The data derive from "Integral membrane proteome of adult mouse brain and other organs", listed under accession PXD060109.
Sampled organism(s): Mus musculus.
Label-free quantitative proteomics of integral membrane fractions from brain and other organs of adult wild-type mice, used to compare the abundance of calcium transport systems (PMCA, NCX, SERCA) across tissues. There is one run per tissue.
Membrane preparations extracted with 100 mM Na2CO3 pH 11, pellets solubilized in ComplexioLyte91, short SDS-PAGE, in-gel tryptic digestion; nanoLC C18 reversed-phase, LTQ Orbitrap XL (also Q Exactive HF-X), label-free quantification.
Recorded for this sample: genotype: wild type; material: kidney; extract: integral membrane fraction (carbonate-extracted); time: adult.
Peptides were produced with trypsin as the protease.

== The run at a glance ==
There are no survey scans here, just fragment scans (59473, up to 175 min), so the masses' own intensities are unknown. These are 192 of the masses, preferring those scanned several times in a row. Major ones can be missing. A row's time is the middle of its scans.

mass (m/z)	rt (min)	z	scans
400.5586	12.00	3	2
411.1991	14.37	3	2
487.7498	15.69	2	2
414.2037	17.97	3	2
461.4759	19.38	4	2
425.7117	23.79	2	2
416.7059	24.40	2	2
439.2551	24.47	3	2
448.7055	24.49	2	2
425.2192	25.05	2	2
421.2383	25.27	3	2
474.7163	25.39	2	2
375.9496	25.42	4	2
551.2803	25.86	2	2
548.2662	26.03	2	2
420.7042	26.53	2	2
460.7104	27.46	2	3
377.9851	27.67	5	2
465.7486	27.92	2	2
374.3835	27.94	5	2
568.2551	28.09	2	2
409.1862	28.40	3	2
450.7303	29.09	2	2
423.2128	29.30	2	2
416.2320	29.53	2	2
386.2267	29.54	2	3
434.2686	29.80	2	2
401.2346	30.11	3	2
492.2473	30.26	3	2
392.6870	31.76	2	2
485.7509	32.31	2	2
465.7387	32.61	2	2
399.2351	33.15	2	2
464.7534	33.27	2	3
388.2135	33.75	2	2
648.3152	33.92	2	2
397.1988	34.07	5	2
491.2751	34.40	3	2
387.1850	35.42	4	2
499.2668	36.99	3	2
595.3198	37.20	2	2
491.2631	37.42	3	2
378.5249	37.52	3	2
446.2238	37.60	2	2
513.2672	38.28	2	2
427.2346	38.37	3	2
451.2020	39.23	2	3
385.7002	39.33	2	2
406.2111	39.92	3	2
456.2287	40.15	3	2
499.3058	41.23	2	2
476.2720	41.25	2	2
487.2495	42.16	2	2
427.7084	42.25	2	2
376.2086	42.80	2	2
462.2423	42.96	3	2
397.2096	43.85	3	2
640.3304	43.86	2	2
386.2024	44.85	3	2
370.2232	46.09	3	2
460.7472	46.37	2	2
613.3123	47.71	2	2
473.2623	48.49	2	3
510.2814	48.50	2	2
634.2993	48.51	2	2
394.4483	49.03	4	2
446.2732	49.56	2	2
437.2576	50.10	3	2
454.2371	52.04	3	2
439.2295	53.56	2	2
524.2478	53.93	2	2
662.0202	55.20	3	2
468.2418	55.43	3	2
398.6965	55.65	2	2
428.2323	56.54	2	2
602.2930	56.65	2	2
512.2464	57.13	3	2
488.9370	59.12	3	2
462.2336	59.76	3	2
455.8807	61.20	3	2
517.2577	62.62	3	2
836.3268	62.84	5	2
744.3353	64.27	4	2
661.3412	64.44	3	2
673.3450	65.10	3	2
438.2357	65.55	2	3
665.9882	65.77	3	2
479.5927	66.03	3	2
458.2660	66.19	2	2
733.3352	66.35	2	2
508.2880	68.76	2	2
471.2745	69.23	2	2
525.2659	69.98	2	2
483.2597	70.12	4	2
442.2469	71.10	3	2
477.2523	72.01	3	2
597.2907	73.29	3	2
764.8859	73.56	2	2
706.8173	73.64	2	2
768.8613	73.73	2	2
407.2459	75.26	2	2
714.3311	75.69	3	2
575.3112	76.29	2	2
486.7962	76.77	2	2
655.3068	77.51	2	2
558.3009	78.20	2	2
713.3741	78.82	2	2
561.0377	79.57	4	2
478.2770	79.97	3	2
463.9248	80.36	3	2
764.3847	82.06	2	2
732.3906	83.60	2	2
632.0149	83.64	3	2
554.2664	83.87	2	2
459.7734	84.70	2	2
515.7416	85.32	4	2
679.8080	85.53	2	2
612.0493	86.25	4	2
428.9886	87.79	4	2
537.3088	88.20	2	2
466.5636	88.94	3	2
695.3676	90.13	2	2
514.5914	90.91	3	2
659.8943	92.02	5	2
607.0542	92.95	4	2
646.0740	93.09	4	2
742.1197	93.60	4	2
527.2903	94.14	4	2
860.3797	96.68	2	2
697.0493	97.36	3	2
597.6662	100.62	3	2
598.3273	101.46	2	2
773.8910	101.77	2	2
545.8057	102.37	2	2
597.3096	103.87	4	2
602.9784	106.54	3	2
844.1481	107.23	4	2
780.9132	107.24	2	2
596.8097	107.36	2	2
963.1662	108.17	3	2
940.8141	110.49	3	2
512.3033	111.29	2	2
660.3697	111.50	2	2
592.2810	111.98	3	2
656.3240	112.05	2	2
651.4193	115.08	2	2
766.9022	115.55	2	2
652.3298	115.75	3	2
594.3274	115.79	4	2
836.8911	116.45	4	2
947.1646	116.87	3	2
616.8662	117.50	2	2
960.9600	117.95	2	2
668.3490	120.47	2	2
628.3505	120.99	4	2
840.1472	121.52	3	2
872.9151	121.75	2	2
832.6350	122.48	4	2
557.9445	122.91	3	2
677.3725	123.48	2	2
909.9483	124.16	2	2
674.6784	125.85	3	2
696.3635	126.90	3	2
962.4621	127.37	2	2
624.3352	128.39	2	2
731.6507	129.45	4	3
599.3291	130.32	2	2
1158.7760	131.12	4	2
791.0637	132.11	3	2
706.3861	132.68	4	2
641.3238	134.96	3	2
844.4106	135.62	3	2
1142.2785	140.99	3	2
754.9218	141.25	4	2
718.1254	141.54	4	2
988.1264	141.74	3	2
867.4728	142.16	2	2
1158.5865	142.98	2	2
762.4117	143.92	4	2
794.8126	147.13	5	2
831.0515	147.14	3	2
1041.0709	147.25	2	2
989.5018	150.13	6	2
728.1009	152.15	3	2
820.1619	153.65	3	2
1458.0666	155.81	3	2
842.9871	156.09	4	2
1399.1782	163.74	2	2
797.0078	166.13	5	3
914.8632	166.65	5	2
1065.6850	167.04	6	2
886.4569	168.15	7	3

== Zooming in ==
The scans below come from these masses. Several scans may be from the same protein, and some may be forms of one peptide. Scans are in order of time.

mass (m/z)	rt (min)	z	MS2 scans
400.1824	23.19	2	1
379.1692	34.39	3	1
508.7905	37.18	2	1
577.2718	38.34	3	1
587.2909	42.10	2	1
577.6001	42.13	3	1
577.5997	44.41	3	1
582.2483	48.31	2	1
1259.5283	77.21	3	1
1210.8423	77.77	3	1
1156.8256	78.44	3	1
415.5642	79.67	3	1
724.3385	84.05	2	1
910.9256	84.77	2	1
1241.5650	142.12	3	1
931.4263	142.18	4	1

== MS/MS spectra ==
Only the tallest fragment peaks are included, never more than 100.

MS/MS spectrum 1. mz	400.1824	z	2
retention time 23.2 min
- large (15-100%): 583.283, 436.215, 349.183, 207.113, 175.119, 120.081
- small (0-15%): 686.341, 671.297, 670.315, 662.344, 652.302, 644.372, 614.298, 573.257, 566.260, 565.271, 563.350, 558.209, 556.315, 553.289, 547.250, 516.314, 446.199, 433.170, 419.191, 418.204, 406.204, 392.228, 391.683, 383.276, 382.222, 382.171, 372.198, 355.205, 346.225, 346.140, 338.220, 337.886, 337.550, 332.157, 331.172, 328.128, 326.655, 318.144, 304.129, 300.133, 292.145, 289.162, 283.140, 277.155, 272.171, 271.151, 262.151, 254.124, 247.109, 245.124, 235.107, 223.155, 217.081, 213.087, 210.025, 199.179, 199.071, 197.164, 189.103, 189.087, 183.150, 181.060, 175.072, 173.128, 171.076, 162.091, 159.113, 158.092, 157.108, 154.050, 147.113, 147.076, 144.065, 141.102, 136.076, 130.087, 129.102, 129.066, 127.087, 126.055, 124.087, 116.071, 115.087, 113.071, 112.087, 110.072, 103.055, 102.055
Candidate sequences:
1. ESFSSSR	confident
From: Cubilin (Cubn, Q9JLB4)
Fragment matches: y1+ +R = 175.119; y2+ +S = 262.151; y3+ +S = 349.183; y4+ +S = 436.215; y5+ +F = 583.283; y5++ = 292.145; y6+ +S = 670.315; b2+ +ES = 217.081; y1-H2O+ = 157.108; y1-NH3+ = 158.092; y2-NH3+ = 245.124; y3-H2O+ = 331.172; y3-NH3+ = 332.157; y4-H2O+ = 418.204; y4-NH3+ = 419.191; y5-H2O+ = 565.271; y5-NH3+ = 566.260; y5-H2O++ = 283.140; y6-H2O+ = 652.302; y6-H2O++ = 326.655; b2-H2O+ = 199.071; b3-H2O+ = 346.140; b4-H2O+ = 433.170; a1+ = 102.055; a2+ = 189.087; internal SS-CO = 147.076; internal SS = 175.072; internal SF-CO = 207.113; internal SF = 235.107; R-NH3 immonium = 112.087; F immonium = 120.081

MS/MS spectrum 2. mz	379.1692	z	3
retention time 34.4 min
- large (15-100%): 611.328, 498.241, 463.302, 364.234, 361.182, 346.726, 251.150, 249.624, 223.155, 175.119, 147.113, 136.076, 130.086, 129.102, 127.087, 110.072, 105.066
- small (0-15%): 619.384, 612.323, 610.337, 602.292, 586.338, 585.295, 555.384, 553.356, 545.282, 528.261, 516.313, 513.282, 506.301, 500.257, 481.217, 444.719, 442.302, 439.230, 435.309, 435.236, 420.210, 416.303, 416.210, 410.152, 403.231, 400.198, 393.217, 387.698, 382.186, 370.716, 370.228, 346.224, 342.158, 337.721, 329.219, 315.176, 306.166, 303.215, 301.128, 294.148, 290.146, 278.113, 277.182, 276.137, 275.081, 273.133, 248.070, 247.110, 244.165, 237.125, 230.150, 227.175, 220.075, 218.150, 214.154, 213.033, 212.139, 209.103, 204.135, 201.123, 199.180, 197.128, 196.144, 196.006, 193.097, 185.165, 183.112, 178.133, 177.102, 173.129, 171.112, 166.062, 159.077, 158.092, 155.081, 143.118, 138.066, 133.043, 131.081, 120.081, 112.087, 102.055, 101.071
Candidate sequences:
1. SC[Carbamidomethyl]GGYLHADR	confident
From: Cubilin (Cubn, Q9JLB4)
Fragment matches: y1+ +R = 175.119; y2+ +D = 290.146; y3+ +A = 361.182; y4+ +H = 498.241; y4++ = 249.624; y5+ +L = 611.328; y5++ = 306.166; y6++ +Y = 387.698; y7++ +G = 416.210; y8++ +G = 444.719; b2+ +SC[Carbamidomethyl] = 248.070; y1-NH3+ = 158.092; y4-NH3+ = 481.217; a2+ = 220.075; internal C[Carbamidomethyl]GG = 275.081; internal GGY = 278.113; H immonium = 110.072; R-NH3 immonium = 112.087; C(cam) immonium = 133.043; Y immonium = 136.076

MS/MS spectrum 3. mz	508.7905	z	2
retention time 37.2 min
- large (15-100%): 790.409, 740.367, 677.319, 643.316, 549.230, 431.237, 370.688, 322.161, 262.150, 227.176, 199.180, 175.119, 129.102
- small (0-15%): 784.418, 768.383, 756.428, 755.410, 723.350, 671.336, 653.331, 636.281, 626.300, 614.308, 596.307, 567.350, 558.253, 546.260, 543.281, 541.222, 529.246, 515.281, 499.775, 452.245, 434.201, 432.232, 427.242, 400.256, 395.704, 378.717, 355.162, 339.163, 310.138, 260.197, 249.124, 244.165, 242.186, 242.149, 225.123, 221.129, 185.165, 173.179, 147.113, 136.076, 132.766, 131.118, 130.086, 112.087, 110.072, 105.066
Candidate sequences:
1. LIIKDGDSR	confident
From: Cubilin (Cubn, Q9JLB4)
Fragment matches: y1+ +R = 175.119; y2+ +S = 262.150; y4+ +GD = 434.201; y5+ +D = 549.230; y6+ +K = 677.319; y6++ = 339.163; y7+ +I = 790.409; y7++ = 395.704; y8++ +I = 452.245; b2+ +LI = 227.176; a2+ = 199.180; R-NH3 immonium = 112.087

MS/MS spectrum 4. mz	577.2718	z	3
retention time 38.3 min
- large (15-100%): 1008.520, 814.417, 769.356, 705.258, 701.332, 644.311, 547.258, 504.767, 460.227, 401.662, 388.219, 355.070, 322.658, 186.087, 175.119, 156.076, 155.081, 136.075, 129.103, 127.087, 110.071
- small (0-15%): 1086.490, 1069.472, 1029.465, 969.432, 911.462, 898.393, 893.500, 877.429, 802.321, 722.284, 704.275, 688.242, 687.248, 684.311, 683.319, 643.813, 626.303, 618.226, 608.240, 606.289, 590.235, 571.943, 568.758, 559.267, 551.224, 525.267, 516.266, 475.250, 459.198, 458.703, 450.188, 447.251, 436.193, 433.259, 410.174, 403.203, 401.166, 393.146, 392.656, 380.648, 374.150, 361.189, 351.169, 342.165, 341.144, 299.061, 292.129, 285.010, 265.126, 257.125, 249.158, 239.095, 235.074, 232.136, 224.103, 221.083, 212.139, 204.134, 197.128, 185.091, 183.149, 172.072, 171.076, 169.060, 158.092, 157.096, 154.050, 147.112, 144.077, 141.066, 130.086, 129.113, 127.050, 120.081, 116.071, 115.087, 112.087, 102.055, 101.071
Candidate sequences:
1. NGPDNHSPPLGPSGGNGR	confident
From: Cubilin (Cubn, Q9JLB4)
Fragment matches: y1+ +R = 175.119; y2+ +G = 232.136; y4+ +GN = 403.203; y5+ +G = 460.227; y6+ +S = 547.258; y7+ +P = 644.311; y7++ = 322.658; y8+ +G = 701.332; y8++ = 351.169; y9+ +L = 814.417; y10+ +P = 911.462; y11+ +P = 1008.520; y11++ = 504.767; b2+ +NG = 172.072; b7+ = 722.284; b8++ +P = 410.174; b9++ +P = 458.703; b10+ +L = 1029.465; b11+ +G = 1086.490; y1-NH3+ = 158.092; y6-H2O++ = 265.126; y7-H2O+ = 626.303; y8-H2O+ = 683.319; y8-NH3+ = 684.311; y8-H2O++ = 342.165; b6-NH3+ = 618.226; b7-H2O+ = 704.275; b7-NH3+ = 705.258; b8-NH3+ = 802.321; b8-H2O++ = 401.166; b8-NH3++ = 401.662; b9-H2O+ = 898.393; b9-NH3++ = 450.188; b11-NH3+ = 1069.472; a2+ = 144.077; internal GP-CO = 127.087; internal GP = 155.081; internal SP-CO = 157.096; internal SP = 185.091; internal NHSP = 436.193; internal PDNHS = 551.224; H immonium = 110.071; R-NH3 immonium = 112.087; R immonium = 129.113
Likely interfering peptide: ANAEYMSPSGK, 2+, precursor 577.76. Ions: y1+ = 147.112; b2+ = 186.087; y2+ = 204.134; b3+ = 257.125; y4+ = 388.219; y5+ = 475.250; y6+ = 606.289; y7+ = 769.356; y9+ = 969.432

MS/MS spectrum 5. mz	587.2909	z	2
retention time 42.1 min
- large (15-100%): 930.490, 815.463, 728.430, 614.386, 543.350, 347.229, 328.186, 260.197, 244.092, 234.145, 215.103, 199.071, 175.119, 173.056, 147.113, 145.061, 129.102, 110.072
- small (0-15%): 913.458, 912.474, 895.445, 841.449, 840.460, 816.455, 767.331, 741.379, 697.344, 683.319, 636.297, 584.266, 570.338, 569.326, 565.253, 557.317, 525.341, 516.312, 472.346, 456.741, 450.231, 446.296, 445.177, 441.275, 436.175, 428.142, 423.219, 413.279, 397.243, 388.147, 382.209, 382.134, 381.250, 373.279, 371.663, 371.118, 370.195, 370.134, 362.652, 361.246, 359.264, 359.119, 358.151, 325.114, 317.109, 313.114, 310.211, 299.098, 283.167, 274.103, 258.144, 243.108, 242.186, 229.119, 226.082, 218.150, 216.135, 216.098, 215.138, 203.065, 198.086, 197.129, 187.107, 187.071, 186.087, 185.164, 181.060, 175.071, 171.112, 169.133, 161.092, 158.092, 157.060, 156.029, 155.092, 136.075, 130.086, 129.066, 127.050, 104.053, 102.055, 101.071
Candidate sequences:
1. DGAN[Deamidated]SNAPVLSK	confident
From: Cubilin (Cubn, Q9JLB4)
Fragment matches: y1+ +K = 147.113; y2+ +S = 234.145; y3+ +L = 347.229; y4+ +V = 446.296; y5+ +P = 543.350; y6+ +A = 614.386; y7+ +N = 728.430; y8+ +S = 815.463; y9+ +N[Deamidated] = 930.490; b2+ +DG = 173.056; b3+ +A = 244.092; b4+ +N[Deamidated] = 359.119; y1-H2O+ = 129.102; y1-NH3+ = 130.086; y2-H2O+ = 216.135; y5-H2O+ = 525.341; y9-H2O+ = 912.474; y9-NH3+ = 913.458; y9-H2O++ = 456.741; b3-H2O+ = 226.082; b5-H2O+ = 428.142; a2+ = 145.061; a3+ = 216.098; internal GA-CO = 101.071; internal GA = 129.066; internal NA-CO = 158.092; internal PV-CO = 169.133; internal N[Deamidated]S-CO = 175.071; internal NA = 186.087; internal AN[Deamidated] = 187.071; internal PV = 197.129; internal N[Deamidated]S = 203.065; internal AN[Deamidated]S = 274.103; internal N[Deamidated]SN-H2O = 299.098; internal PVL = 310.211; internal N[Deamidated]SN = 317.109; internal APVL = 381.250; internal NAPV = 382.209; internal AN[Deamidated]SN = 388.147; internal PVLS = 397.243

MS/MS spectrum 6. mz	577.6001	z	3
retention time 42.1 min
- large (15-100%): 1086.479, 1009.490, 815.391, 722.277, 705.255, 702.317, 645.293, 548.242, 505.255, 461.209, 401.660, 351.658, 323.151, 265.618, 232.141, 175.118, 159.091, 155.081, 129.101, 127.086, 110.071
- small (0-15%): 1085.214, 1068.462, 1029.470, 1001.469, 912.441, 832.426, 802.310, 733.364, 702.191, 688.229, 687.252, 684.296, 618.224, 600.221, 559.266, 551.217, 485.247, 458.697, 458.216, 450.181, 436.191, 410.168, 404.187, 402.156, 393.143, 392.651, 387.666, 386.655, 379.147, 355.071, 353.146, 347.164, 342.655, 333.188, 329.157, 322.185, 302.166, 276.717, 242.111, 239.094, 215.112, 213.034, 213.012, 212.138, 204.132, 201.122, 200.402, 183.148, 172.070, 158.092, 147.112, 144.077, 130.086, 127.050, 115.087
Compared with scan 4, this peptide measures about 0.98 Da heavier. The peaks in common include that scan's b2+, b7+, b8++, b9++, b10+, b11+, y1+ and y2+. Shifted by that mass, divided by the ion's charge: that scan's y4+ to 404.187, y5+ to 461.209, y6+ to 548.242, y7+ to 645.293, y7++ to 323.151.
Candidate sequences:
1. NGPDNHSPPLGPSGGN[Deamidated]GR	confident
From: Cubilin (Cubn, Q9JLB4)
Fragment matches: y1+ +R = 175.118; y2+ +G = 232.141; y3+ +N[Deamidated] = 347.164; y4+ +G = 404.187; y5+ +G = 461.209; y6+ +S = 548.242; y7+ +P = 645.293; y7++ = 323.151; y8+ +G = 702.317; y8++ = 351.658; y9+ +L = 815.391; y10+ +P = 912.441; y11+ +P = 1009.490; y11++ = 505.255; b2+ +NG = 172.070; b7+ = 722.277; b8++ +P = 410.168; b9++ +P = 458.697; b10+ +L = 1029.470; b11+ +G = 1086.479; y1-NH3+ = 158.092; y2-NH3+ = 215.112; y3-H2O+ = 329.157; y6-H2O++ = 265.618; y8-H2O+ = 684.296; y8-H2O++ = 342.655; b6-NH3+ = 618.224; b7-NH3+ = 705.255; b8-NH3+ = 802.310; b8-NH3++ = 401.660; b9-NH3++ = 450.181; b11-H2O+ = 1068.462; a2+ = 144.077; a10+ = 1001.469; internal GP-CO = 127.086; internal GP = 155.081; internal GPS = 242.111; internal NHSP = 436.191; internal PDNHS = 551.217; H immonium = 110.071

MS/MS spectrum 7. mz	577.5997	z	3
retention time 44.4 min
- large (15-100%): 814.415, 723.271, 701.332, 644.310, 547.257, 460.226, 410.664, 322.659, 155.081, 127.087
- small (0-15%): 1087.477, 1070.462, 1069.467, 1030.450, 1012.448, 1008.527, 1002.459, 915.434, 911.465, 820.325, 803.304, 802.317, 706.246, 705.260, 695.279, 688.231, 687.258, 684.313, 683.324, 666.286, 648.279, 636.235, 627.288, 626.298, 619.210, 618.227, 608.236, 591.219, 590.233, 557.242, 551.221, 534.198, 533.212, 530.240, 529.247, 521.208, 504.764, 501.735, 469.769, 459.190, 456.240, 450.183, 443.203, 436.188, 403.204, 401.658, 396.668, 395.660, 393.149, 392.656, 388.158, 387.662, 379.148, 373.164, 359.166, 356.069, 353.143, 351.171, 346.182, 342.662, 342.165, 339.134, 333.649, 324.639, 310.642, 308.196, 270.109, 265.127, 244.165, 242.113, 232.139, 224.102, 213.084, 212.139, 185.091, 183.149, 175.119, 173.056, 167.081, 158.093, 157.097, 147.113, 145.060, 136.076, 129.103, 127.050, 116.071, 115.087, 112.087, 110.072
Compared with scan 4, this peptide measures about 0.98 Da heavier. The peaks in common include that scan's y7+, y7++, y8+, y8++, y9+, y10+, y11+ and y11++. Shifted by that mass, divided by the ion's charge: scan 4's b2+ to 173.056, b7+ to 723.271, b8++ to 410.664, b9++ to 459.190, b10+ to 1030.450.
Candidate sequences:
1. N[Deamidated]GPDNHSPPLGPSGGNGR	confident
From: Cubilin (Cubn, Q9JLB4)
Fragment matches: y1+ +R = 175.119; y2+ +G = 232.139; y3+ +N = 346.182; y4+ +G = 403.204; y5+ +G = 460.226; y6+ +S = 547.257; y7+ +P = 644.310; y7++ = 322.659; y8+ +G = 701.332; y8++ = 351.171; y9+ +L = 814.415; y10+ +P = 911.465; y10++ = 456.240; y11+ +P = 1008.527; y11++ = 504.764; b2+ +N[Deamidated]G = 173.056; b3+ +P = 270.109; b6+ +DNH = 636.235; b7+ +S = 723.271; b8+ +P = 820.325; b8++ = 410.664; b9++ +P = 459.190; b10+ +L = 1030.450; b11+ +G = 1087.477; y1-NH3+ = 158.093; y5-NH3+ = 443.203; y6-H2O+ = 529.247; y6-H2O++ = 265.127; y7-H2O+ = 626.298; y7-NH3+ = 627.288; y8-H2O+ = 683.324; y8-NH3+ = 684.313; y8-H2O++ = 342.165; b6-H2O+ = 618.227; b6-NH3+ = 619.210; b7-H2O+ = 705.260; b7-NH3+ = 706.246; b8-H2O+ = 802.317; b8-NH3+ = 803.304; b8-H2O++ = 401.658; b9-H2O++ = 450.183; b10-H2O+ = 1012.448; b11-H2O+ = 1069.467; b11-NH3+ = 1070.462; a2+ = 145.060; a3+ = 242.113; a10+ = 1002.459; internal GP-CO = 127.087; internal GP = 155.081; internal SP-CO = 157.097; internal SP-H2O = 167.081; internal SP = 185.091; internal PPL = 308.196; internal PDNHS = 551.221; H immonium = 110.072; R-NH3 immonium = 112.087

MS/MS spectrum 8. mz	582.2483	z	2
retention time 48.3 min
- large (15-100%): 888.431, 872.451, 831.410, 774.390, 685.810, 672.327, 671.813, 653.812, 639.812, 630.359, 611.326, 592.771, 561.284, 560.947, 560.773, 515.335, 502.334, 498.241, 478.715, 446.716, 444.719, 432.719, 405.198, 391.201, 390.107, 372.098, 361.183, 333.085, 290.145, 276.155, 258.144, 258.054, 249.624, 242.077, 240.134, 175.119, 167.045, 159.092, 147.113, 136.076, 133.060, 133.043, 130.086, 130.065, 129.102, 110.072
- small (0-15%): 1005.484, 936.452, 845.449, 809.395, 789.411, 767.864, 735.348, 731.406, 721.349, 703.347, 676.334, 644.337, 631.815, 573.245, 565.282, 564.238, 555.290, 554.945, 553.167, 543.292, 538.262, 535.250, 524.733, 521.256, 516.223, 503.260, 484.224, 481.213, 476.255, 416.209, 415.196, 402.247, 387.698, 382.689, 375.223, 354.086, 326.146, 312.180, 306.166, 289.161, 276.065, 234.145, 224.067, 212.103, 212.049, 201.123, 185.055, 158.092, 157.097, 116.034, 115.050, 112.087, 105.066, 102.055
Against scan 2, the neutral mass is about 28.00 Da heavier. The peaks in common include scan 2's y2+, y3+, y4+, y5+, y5++, y6++, y7++ and y8++. Shifted by that mass: that scan's b2+ to 276.065.
Candidate sequences:
1. [Formyl]-SC[Carbamidomethyl]GGYLHADR	probable
From: Cubilin (Cubn, Q9JLB4)
Fragment matches: y1+ +R = 175.119; y2+ +D = 290.145; y3+ +A = 361.183; y4+ +H = 498.241; y5+ +L = 611.326; y5++ = 306.166; y6+ +Y = 774.390; y6++ = 387.698; y7+ +G = 831.410; y7++ = 416.209; y8+ +G = 888.431; y8++ = 444.719; y9++ +C[Carbamidomethyl] = 524.733; b1+ +[Formyl]-S = 116.034; b2+ +C[Carbamidomethyl] = 276.065; b3+ +G = 333.085; b4+ +G = 390.107; b5+ +Y = 553.167; y1-NH3+ = 158.092; y4-NH3+ = 481.213; y9-NH3++ = 516.223; b2-H2O+ = 258.054; b4-H2O+ = 372.098; parent-H2O++ = 573.245; H immonium = 110.072; R-NH3 immonium = 112.087; C(cam) immonium = 133.043; Y immonium = 136.076

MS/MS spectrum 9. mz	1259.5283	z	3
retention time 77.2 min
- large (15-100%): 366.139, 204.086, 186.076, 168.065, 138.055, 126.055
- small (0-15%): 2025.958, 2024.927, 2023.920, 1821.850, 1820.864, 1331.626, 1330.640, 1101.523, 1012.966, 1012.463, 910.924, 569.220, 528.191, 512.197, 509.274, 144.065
Candidate sequences: unassigned

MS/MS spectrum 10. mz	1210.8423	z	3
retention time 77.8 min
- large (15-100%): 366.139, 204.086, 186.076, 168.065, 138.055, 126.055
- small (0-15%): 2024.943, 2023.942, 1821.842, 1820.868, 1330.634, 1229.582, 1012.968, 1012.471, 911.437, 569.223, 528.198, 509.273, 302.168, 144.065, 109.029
Candidate sequences: unidentified

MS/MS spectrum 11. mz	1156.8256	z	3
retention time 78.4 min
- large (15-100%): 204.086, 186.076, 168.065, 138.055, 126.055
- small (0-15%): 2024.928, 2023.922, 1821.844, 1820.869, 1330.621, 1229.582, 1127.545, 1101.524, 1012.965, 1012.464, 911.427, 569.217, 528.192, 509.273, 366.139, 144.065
Candidate sequences: no peptide assigned

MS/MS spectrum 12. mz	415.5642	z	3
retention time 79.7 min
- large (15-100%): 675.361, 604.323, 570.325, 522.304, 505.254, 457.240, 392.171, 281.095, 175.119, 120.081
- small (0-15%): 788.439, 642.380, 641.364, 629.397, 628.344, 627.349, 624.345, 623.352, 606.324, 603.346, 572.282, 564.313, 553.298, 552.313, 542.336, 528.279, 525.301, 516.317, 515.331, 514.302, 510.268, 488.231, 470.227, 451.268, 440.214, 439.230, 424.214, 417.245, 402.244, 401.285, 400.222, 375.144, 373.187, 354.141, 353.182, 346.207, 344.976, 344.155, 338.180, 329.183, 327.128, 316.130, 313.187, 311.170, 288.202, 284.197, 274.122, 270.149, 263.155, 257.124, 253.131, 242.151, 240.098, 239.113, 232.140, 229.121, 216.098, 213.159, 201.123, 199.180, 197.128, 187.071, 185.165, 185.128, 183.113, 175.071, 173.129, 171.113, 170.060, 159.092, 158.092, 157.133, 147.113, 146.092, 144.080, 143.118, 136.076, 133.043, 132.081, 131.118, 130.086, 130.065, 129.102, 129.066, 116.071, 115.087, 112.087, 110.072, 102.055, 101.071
Candidate sequences:
1. LSQQLAVLC[Carbamidomethyl]GR	confident
From: Cubilin (Cubn, Q9JLB4)
Fragment matches: y1+ +R = 175.119; y2+ +G = 232.140; y3+ +C[Carbamidomethyl] = 392.171; y4+ +L = 505.254; y4++ = 253.131; y5+ +V = 604.323; y6+ +A = 675.361; y6++ = 338.180; y7+ +L = 788.439; b2+ +LS = 201.123; b3+ +Q = 329.183; b4+ +Q = 457.240; b5+ +L = 570.325; b6+ +A = 641.364; y1-NH3+ = 158.092; y3-NH3+ = 375.144; y4-NH3+ = 488.231; b2-H2O+ = 183.113; b3-H2O+ = 311.170; b4-H2O+ = 439.230; b4-NH3+ = 440.214; b5-H2O+ = 552.313; b5-NH3+ = 553.298; b6-H2O+ = 623.352; a2+ = 173.129; internal AV-CO = 143.118; internal LA-CO = 157.133; internal AV = 171.113; internal LA = 185.128; internal VL-CO = 185.165; internal VL = 213.159; internal SQ = 216.098; internal QL = 242.151; internal QQ = 257.124; internal LC[Carbamidomethyl] = 274.122; internal LAV = 284.197; internal QLA = 313.187; internal SQQ = 344.155; internal VLC[Carbamidomethyl] = 373.187; Q immonium = 101.071; R-NH3 immonium = 112.087; C(cam) immonium = 133.043

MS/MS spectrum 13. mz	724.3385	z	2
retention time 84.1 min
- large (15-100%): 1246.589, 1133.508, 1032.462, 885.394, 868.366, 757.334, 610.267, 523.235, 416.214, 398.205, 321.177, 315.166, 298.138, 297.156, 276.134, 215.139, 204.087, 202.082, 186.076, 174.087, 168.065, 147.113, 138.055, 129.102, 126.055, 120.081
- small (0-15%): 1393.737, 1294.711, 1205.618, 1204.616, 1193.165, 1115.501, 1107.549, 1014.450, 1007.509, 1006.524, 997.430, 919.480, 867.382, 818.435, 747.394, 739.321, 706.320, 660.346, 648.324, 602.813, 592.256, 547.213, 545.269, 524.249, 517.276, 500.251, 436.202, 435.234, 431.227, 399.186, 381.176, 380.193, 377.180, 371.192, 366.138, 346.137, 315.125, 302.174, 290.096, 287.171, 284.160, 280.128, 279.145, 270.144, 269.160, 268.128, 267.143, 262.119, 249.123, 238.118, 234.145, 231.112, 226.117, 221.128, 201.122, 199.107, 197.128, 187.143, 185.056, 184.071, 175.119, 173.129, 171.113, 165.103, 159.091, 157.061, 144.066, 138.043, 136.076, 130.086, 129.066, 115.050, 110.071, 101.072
Candidate sequences:
1. NSLTFQFSSDSSK	confident
From: Cubilin (Cubn, Q9JLB4)
Fragment matches: y1+ +K = 147.113; y2+ +S = 234.145; y3+ +S = 321.177; y4+ +D = 436.202; y5+ +S = 523.235; y6+ +S = 610.267; y7+ +F = 757.334; y8+ +Q = 885.394; y9+ +F = 1032.462; y10+ +T = 1133.508; y11+ +L = 1246.589; b2+ +NS = 202.082; b3+ +L = 315.166; b4+ +T = 416.214; y1-H2O+ = 129.102; y1-NH3+ = 130.086; y6-H2O+ = 592.256; y7-H2O+ = 739.321; y8-H2O+ = 867.382; y8-NH3+ = 868.366; y9-H2O+ = 1014.450; y10-H2O+ = 1115.501; b2-H2O+ = 184.071; b2-NH3+ = 185.056; b3-H2O+ = 297.156; b3-NH3+ = 298.138; b4-H2O+ = 398.205; b4-NH3+ = 399.186; b5-H2O+ = 545.269; a2+ = 174.087; a3+ = 287.171; internal SL-CO = 173.129; internal LT-CO = 187.143; internal LT-H2O = 197.128; internal SL = 201.122; internal LT = 215.139; internal TF-CO = 221.128; internal TF-H2O = 231.112; internal TF = 249.123; internal FQ = 276.134; internal SSD = 290.096; internal TFQ = 377.180; internal TFQF = 524.249; Q immonium = 101.072; F immonium = 120.081

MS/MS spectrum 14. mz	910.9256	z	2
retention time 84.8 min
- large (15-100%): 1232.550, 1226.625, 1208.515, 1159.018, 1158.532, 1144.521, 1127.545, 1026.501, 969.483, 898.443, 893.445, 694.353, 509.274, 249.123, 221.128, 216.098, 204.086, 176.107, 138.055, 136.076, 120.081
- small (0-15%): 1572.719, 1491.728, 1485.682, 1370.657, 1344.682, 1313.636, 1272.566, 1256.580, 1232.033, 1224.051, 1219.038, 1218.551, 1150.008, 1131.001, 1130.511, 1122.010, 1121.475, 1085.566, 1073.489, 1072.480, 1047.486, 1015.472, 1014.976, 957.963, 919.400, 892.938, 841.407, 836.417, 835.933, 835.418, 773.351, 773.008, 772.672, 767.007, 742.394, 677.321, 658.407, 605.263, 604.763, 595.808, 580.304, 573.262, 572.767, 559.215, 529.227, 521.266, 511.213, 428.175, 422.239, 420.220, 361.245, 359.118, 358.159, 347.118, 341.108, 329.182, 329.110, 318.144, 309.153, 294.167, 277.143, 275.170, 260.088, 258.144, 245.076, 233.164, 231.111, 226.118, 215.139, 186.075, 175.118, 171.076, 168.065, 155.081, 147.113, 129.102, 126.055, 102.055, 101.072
Candidate sequences:
1. FTSDGSVTGAGFNASFQK	confident
From: Cubilin (Cubn, Q9JLB4)
Fragment matches: y1+ +K = 147.113; y2+ +Q = 275.170; y3+ +F = 422.239; y4+ +S = 509.274; y5+ +A = 580.304; y6+ +N = 694.353; y7+ +F = 841.407; y8+ +G = 898.443; y9+ +A = 969.483; y10+ +G = 1026.501; y11+ +T = 1127.545; y12+ +V = 1226.625; y13+ +S = 1313.636; y14+ +G = 1370.657; y15+ +D = 1485.682; y16+ +S = 1572.719; b2+ +FT = 249.123; y1-H2O+ = 129.102; y2-NH3+ = 258.144; y6-NH3+ = 677.321; b2-H2O+ = 231.111; b3-H2O+ = 318.144; a2+ = 221.128; internal SDG = 260.088; internal VTGA = 329.182; internal SDGS = 347.118; Q immonium = 101.072; F immonium = 120.081

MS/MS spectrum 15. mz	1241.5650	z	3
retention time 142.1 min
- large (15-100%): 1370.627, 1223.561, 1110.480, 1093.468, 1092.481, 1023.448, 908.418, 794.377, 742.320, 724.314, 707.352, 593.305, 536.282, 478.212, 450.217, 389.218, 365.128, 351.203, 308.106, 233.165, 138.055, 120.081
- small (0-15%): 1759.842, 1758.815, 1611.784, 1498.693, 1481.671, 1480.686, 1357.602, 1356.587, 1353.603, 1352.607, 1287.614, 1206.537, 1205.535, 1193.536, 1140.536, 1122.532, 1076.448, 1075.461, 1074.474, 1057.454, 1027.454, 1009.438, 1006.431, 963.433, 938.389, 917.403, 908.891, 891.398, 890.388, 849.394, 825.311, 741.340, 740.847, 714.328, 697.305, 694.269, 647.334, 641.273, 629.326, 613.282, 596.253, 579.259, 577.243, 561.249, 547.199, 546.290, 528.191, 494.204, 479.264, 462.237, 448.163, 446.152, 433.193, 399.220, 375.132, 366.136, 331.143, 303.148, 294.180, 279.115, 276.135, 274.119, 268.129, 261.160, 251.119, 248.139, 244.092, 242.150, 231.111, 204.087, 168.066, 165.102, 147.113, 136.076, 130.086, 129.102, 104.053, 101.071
Candidate sequences:
1. FC[Carbamidomethyl]GIYTPSTLFTSDNEMFIQFISDNSNGGQGFK	confident
From: Cubilin (Cubn, Q9JLB4)
Fragment matches: y1+ +K = 147.113; y2+ +F = 294.180; y3+ +G = 351.203; y4+ +Q = 479.264; y5+ +G = 536.282; y6+ +G = 593.305; y7+ +N = 707.352; y8+ +S = 794.377; y9+ +N = 908.418; y10+ +D = 1023.448; y11+ +S = 1110.480; y12+ +I = 1223.561; y13+ +F = 1370.627; y14+ +Q = 1498.693; y15+ +I = 1611.784; b2+ +FC[Carbamidomethyl] = 308.106; b3+ +G = 365.128; b4+ +I = 478.212; b5+ +Y = 641.273; b6+ +T = 742.320; b9+ +PST = 1027.454; b10+ +L = 1140.536; b11+ +F = 1287.614; y1-H2O+ = 129.102; y1-NH3+ = 130.086; y4-NH3+ = 462.237; y9-NH3+ = 891.398; y10-NH3+ = 1006.431; y11-H2O+ = 1092.481; y11-NH3+ = 1093.468; y12-NH3+ = 1206.537; y13-H2O+ = 1352.607; y13-NH3+ = 1353.603; y14-H2O+ = 1480.686; y14-NH3+ = 1481.671; y14-H2O++ = 740.847; y14-NH3++ = 741.340; b6-H2O+ = 724.314; b9-H2O+ = 1009.438; b10-H2O+ = 1122.532; a4+ = 450.217; a5+ = 613.282; a6+ = 714.328; internal LF-CO = 233.165; internal IQ = 242.150; internal NE = 244.092; internal QF-CO = 248.139; internal MF-CO = 251.119; internal LF = 261.160; internal QF = 276.135; internal MF = 279.115; internal C[Carbamidomethyl]GI = 331.143; internal NEM = 375.132; internal FIQ = 389.218; internal PSTL = 399.220; internal SDNE = 446.152; internal C[Carbamidomethyl]GIY = 494.204; internal PSTLF = 546.290; Q immonium = 101.071; M immonium = 104.053; F immonium = 120.081; Y immonium = 136.076

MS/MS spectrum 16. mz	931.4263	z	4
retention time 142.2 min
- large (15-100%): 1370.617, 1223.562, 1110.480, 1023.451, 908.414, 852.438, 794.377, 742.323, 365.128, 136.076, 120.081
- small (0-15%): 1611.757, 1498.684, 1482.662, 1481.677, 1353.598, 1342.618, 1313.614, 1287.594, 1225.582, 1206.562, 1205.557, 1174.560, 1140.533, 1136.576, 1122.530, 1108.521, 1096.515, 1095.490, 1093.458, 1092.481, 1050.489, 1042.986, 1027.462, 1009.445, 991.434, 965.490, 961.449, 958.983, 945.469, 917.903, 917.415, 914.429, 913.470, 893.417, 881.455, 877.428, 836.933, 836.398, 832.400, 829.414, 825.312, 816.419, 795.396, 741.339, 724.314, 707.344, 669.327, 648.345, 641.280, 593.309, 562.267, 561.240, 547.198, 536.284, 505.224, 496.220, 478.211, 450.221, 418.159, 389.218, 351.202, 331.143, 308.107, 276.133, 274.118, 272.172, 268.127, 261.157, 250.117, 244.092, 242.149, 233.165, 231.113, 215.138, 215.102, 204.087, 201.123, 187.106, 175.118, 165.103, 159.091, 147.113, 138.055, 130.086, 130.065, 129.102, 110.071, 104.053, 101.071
Same neutral mass as scan 15, in a different charge state and at about the same time. Recurring here: that scan's y8+, y9+, y10+, y11+, y12+, y13+, y14+ and y15+.
Candidate sequences:
1. FC[Carbamidomethyl]GIYTPSTLFTSDNEMFIQFISDNSNGGQGFK	confident
From: Cubilin (Cubn, Q9JLB4)
Fragment matches: y1+ +K = 147.113; y3+ +GF = 351.202; y5+ +GQ = 536.284; y6+ +G = 593.309; y7+ +N = 707.344; y8+ +S = 794.377; y9+ +N = 908.414; y10+ +D = 1023.451; y11+ +S = 1110.480; y12+ +I = 1223.562; y13+ +F = 1370.617; y14+ +Q = 1498.684; y15+ +I = 1611.757; b2+ +FC[Carbamidomethyl] = 308.107; b3+ +G = 365.128; b4+ +I = 478.211; b5+ +Y = 641.280; b6+ +T = 742.323; b9+ +PST = 1027.462; b10+ +L = 1140.533; b11+ +F = 1287.594; y1-H2O+ = 129.102; y1-NH3+ = 130.086; y11-H2O+ = 1092.481; y11-NH3+ = 1093.458; y12-H2O+ = 1205.557; y13-NH3+ = 1353.598; y14-NH3+ = 1481.677; y14-NH3++ = 741.339; y27-NH3++ = 1482.662; b6-H2O+ = 724.314; b9-H2O+ = 1009.445; b10-H2O+ = 1122.530; internal IS = 201.123; internal TL = 215.138; internal LF-CO = 233.165; internal IQ = 242.149; internal NE = 244.092; internal LF = 261.157; internal QF = 276.133; internal C[Carbamidomethyl]GI = 331.143; internal FIQ = 389.218; internal TSDN = 418.159; Q immonium = 101.071; M immonium = 104.053; F immonium = 120.081; Y immonium = 136.076; y12-H2O+ iso1 = 1206.562

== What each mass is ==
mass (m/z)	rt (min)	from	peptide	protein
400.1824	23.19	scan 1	ESFSSSR	Cubn
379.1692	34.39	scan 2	SC[Carbamidomethyl]GGYLHADR	Cubn
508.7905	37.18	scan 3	LIIKDGDSR	Cubn
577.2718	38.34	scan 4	NGPDNHSPPLGPSGGNGR	Cubn
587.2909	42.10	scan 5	DGAN[Deamidated]SNAPVLSK	Cubn
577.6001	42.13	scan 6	NGPDNHSPPLGPSGGN[Deamidated]GR	Cubn
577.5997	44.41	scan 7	N[Deamidated]GPDNHSPPLGPSGGNGR	Cubn
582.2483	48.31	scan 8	[Formyl]-SC[Carbamidomethyl]GGYLHADR	Cubn
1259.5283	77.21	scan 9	unassigned	-
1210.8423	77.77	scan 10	unassigned	-
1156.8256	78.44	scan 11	unassigned	-
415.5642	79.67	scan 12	LSQQLAVLC[Carbamidomethyl]GR	Cubn
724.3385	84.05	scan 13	NSLTFQFSSDSSK	Cubn
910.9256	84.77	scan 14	FTSDGSVTGAGFNASFQK	Cubn
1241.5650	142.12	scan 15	FC[Carbamidomethyl]GIYTPSTLFTSDNEMFIQFISDNSNGGQGFK	Cubn
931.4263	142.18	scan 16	FC[Carbamidomethyl]GIYTPSTLFTSDNEMFIQFISDNSNGGQGFK	Cubn

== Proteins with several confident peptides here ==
- Scans 1, 2, 3, 4, 5, 6, 7, 8, 12, 13, 14, 15 and 16: 9 peptides of Cubilin (Cubn, Q9JLB4). These scans cover residues 1932-1951, 2037-2056, 2073-2100, 2157-2207 and 2284-2295 of its 3623 residues.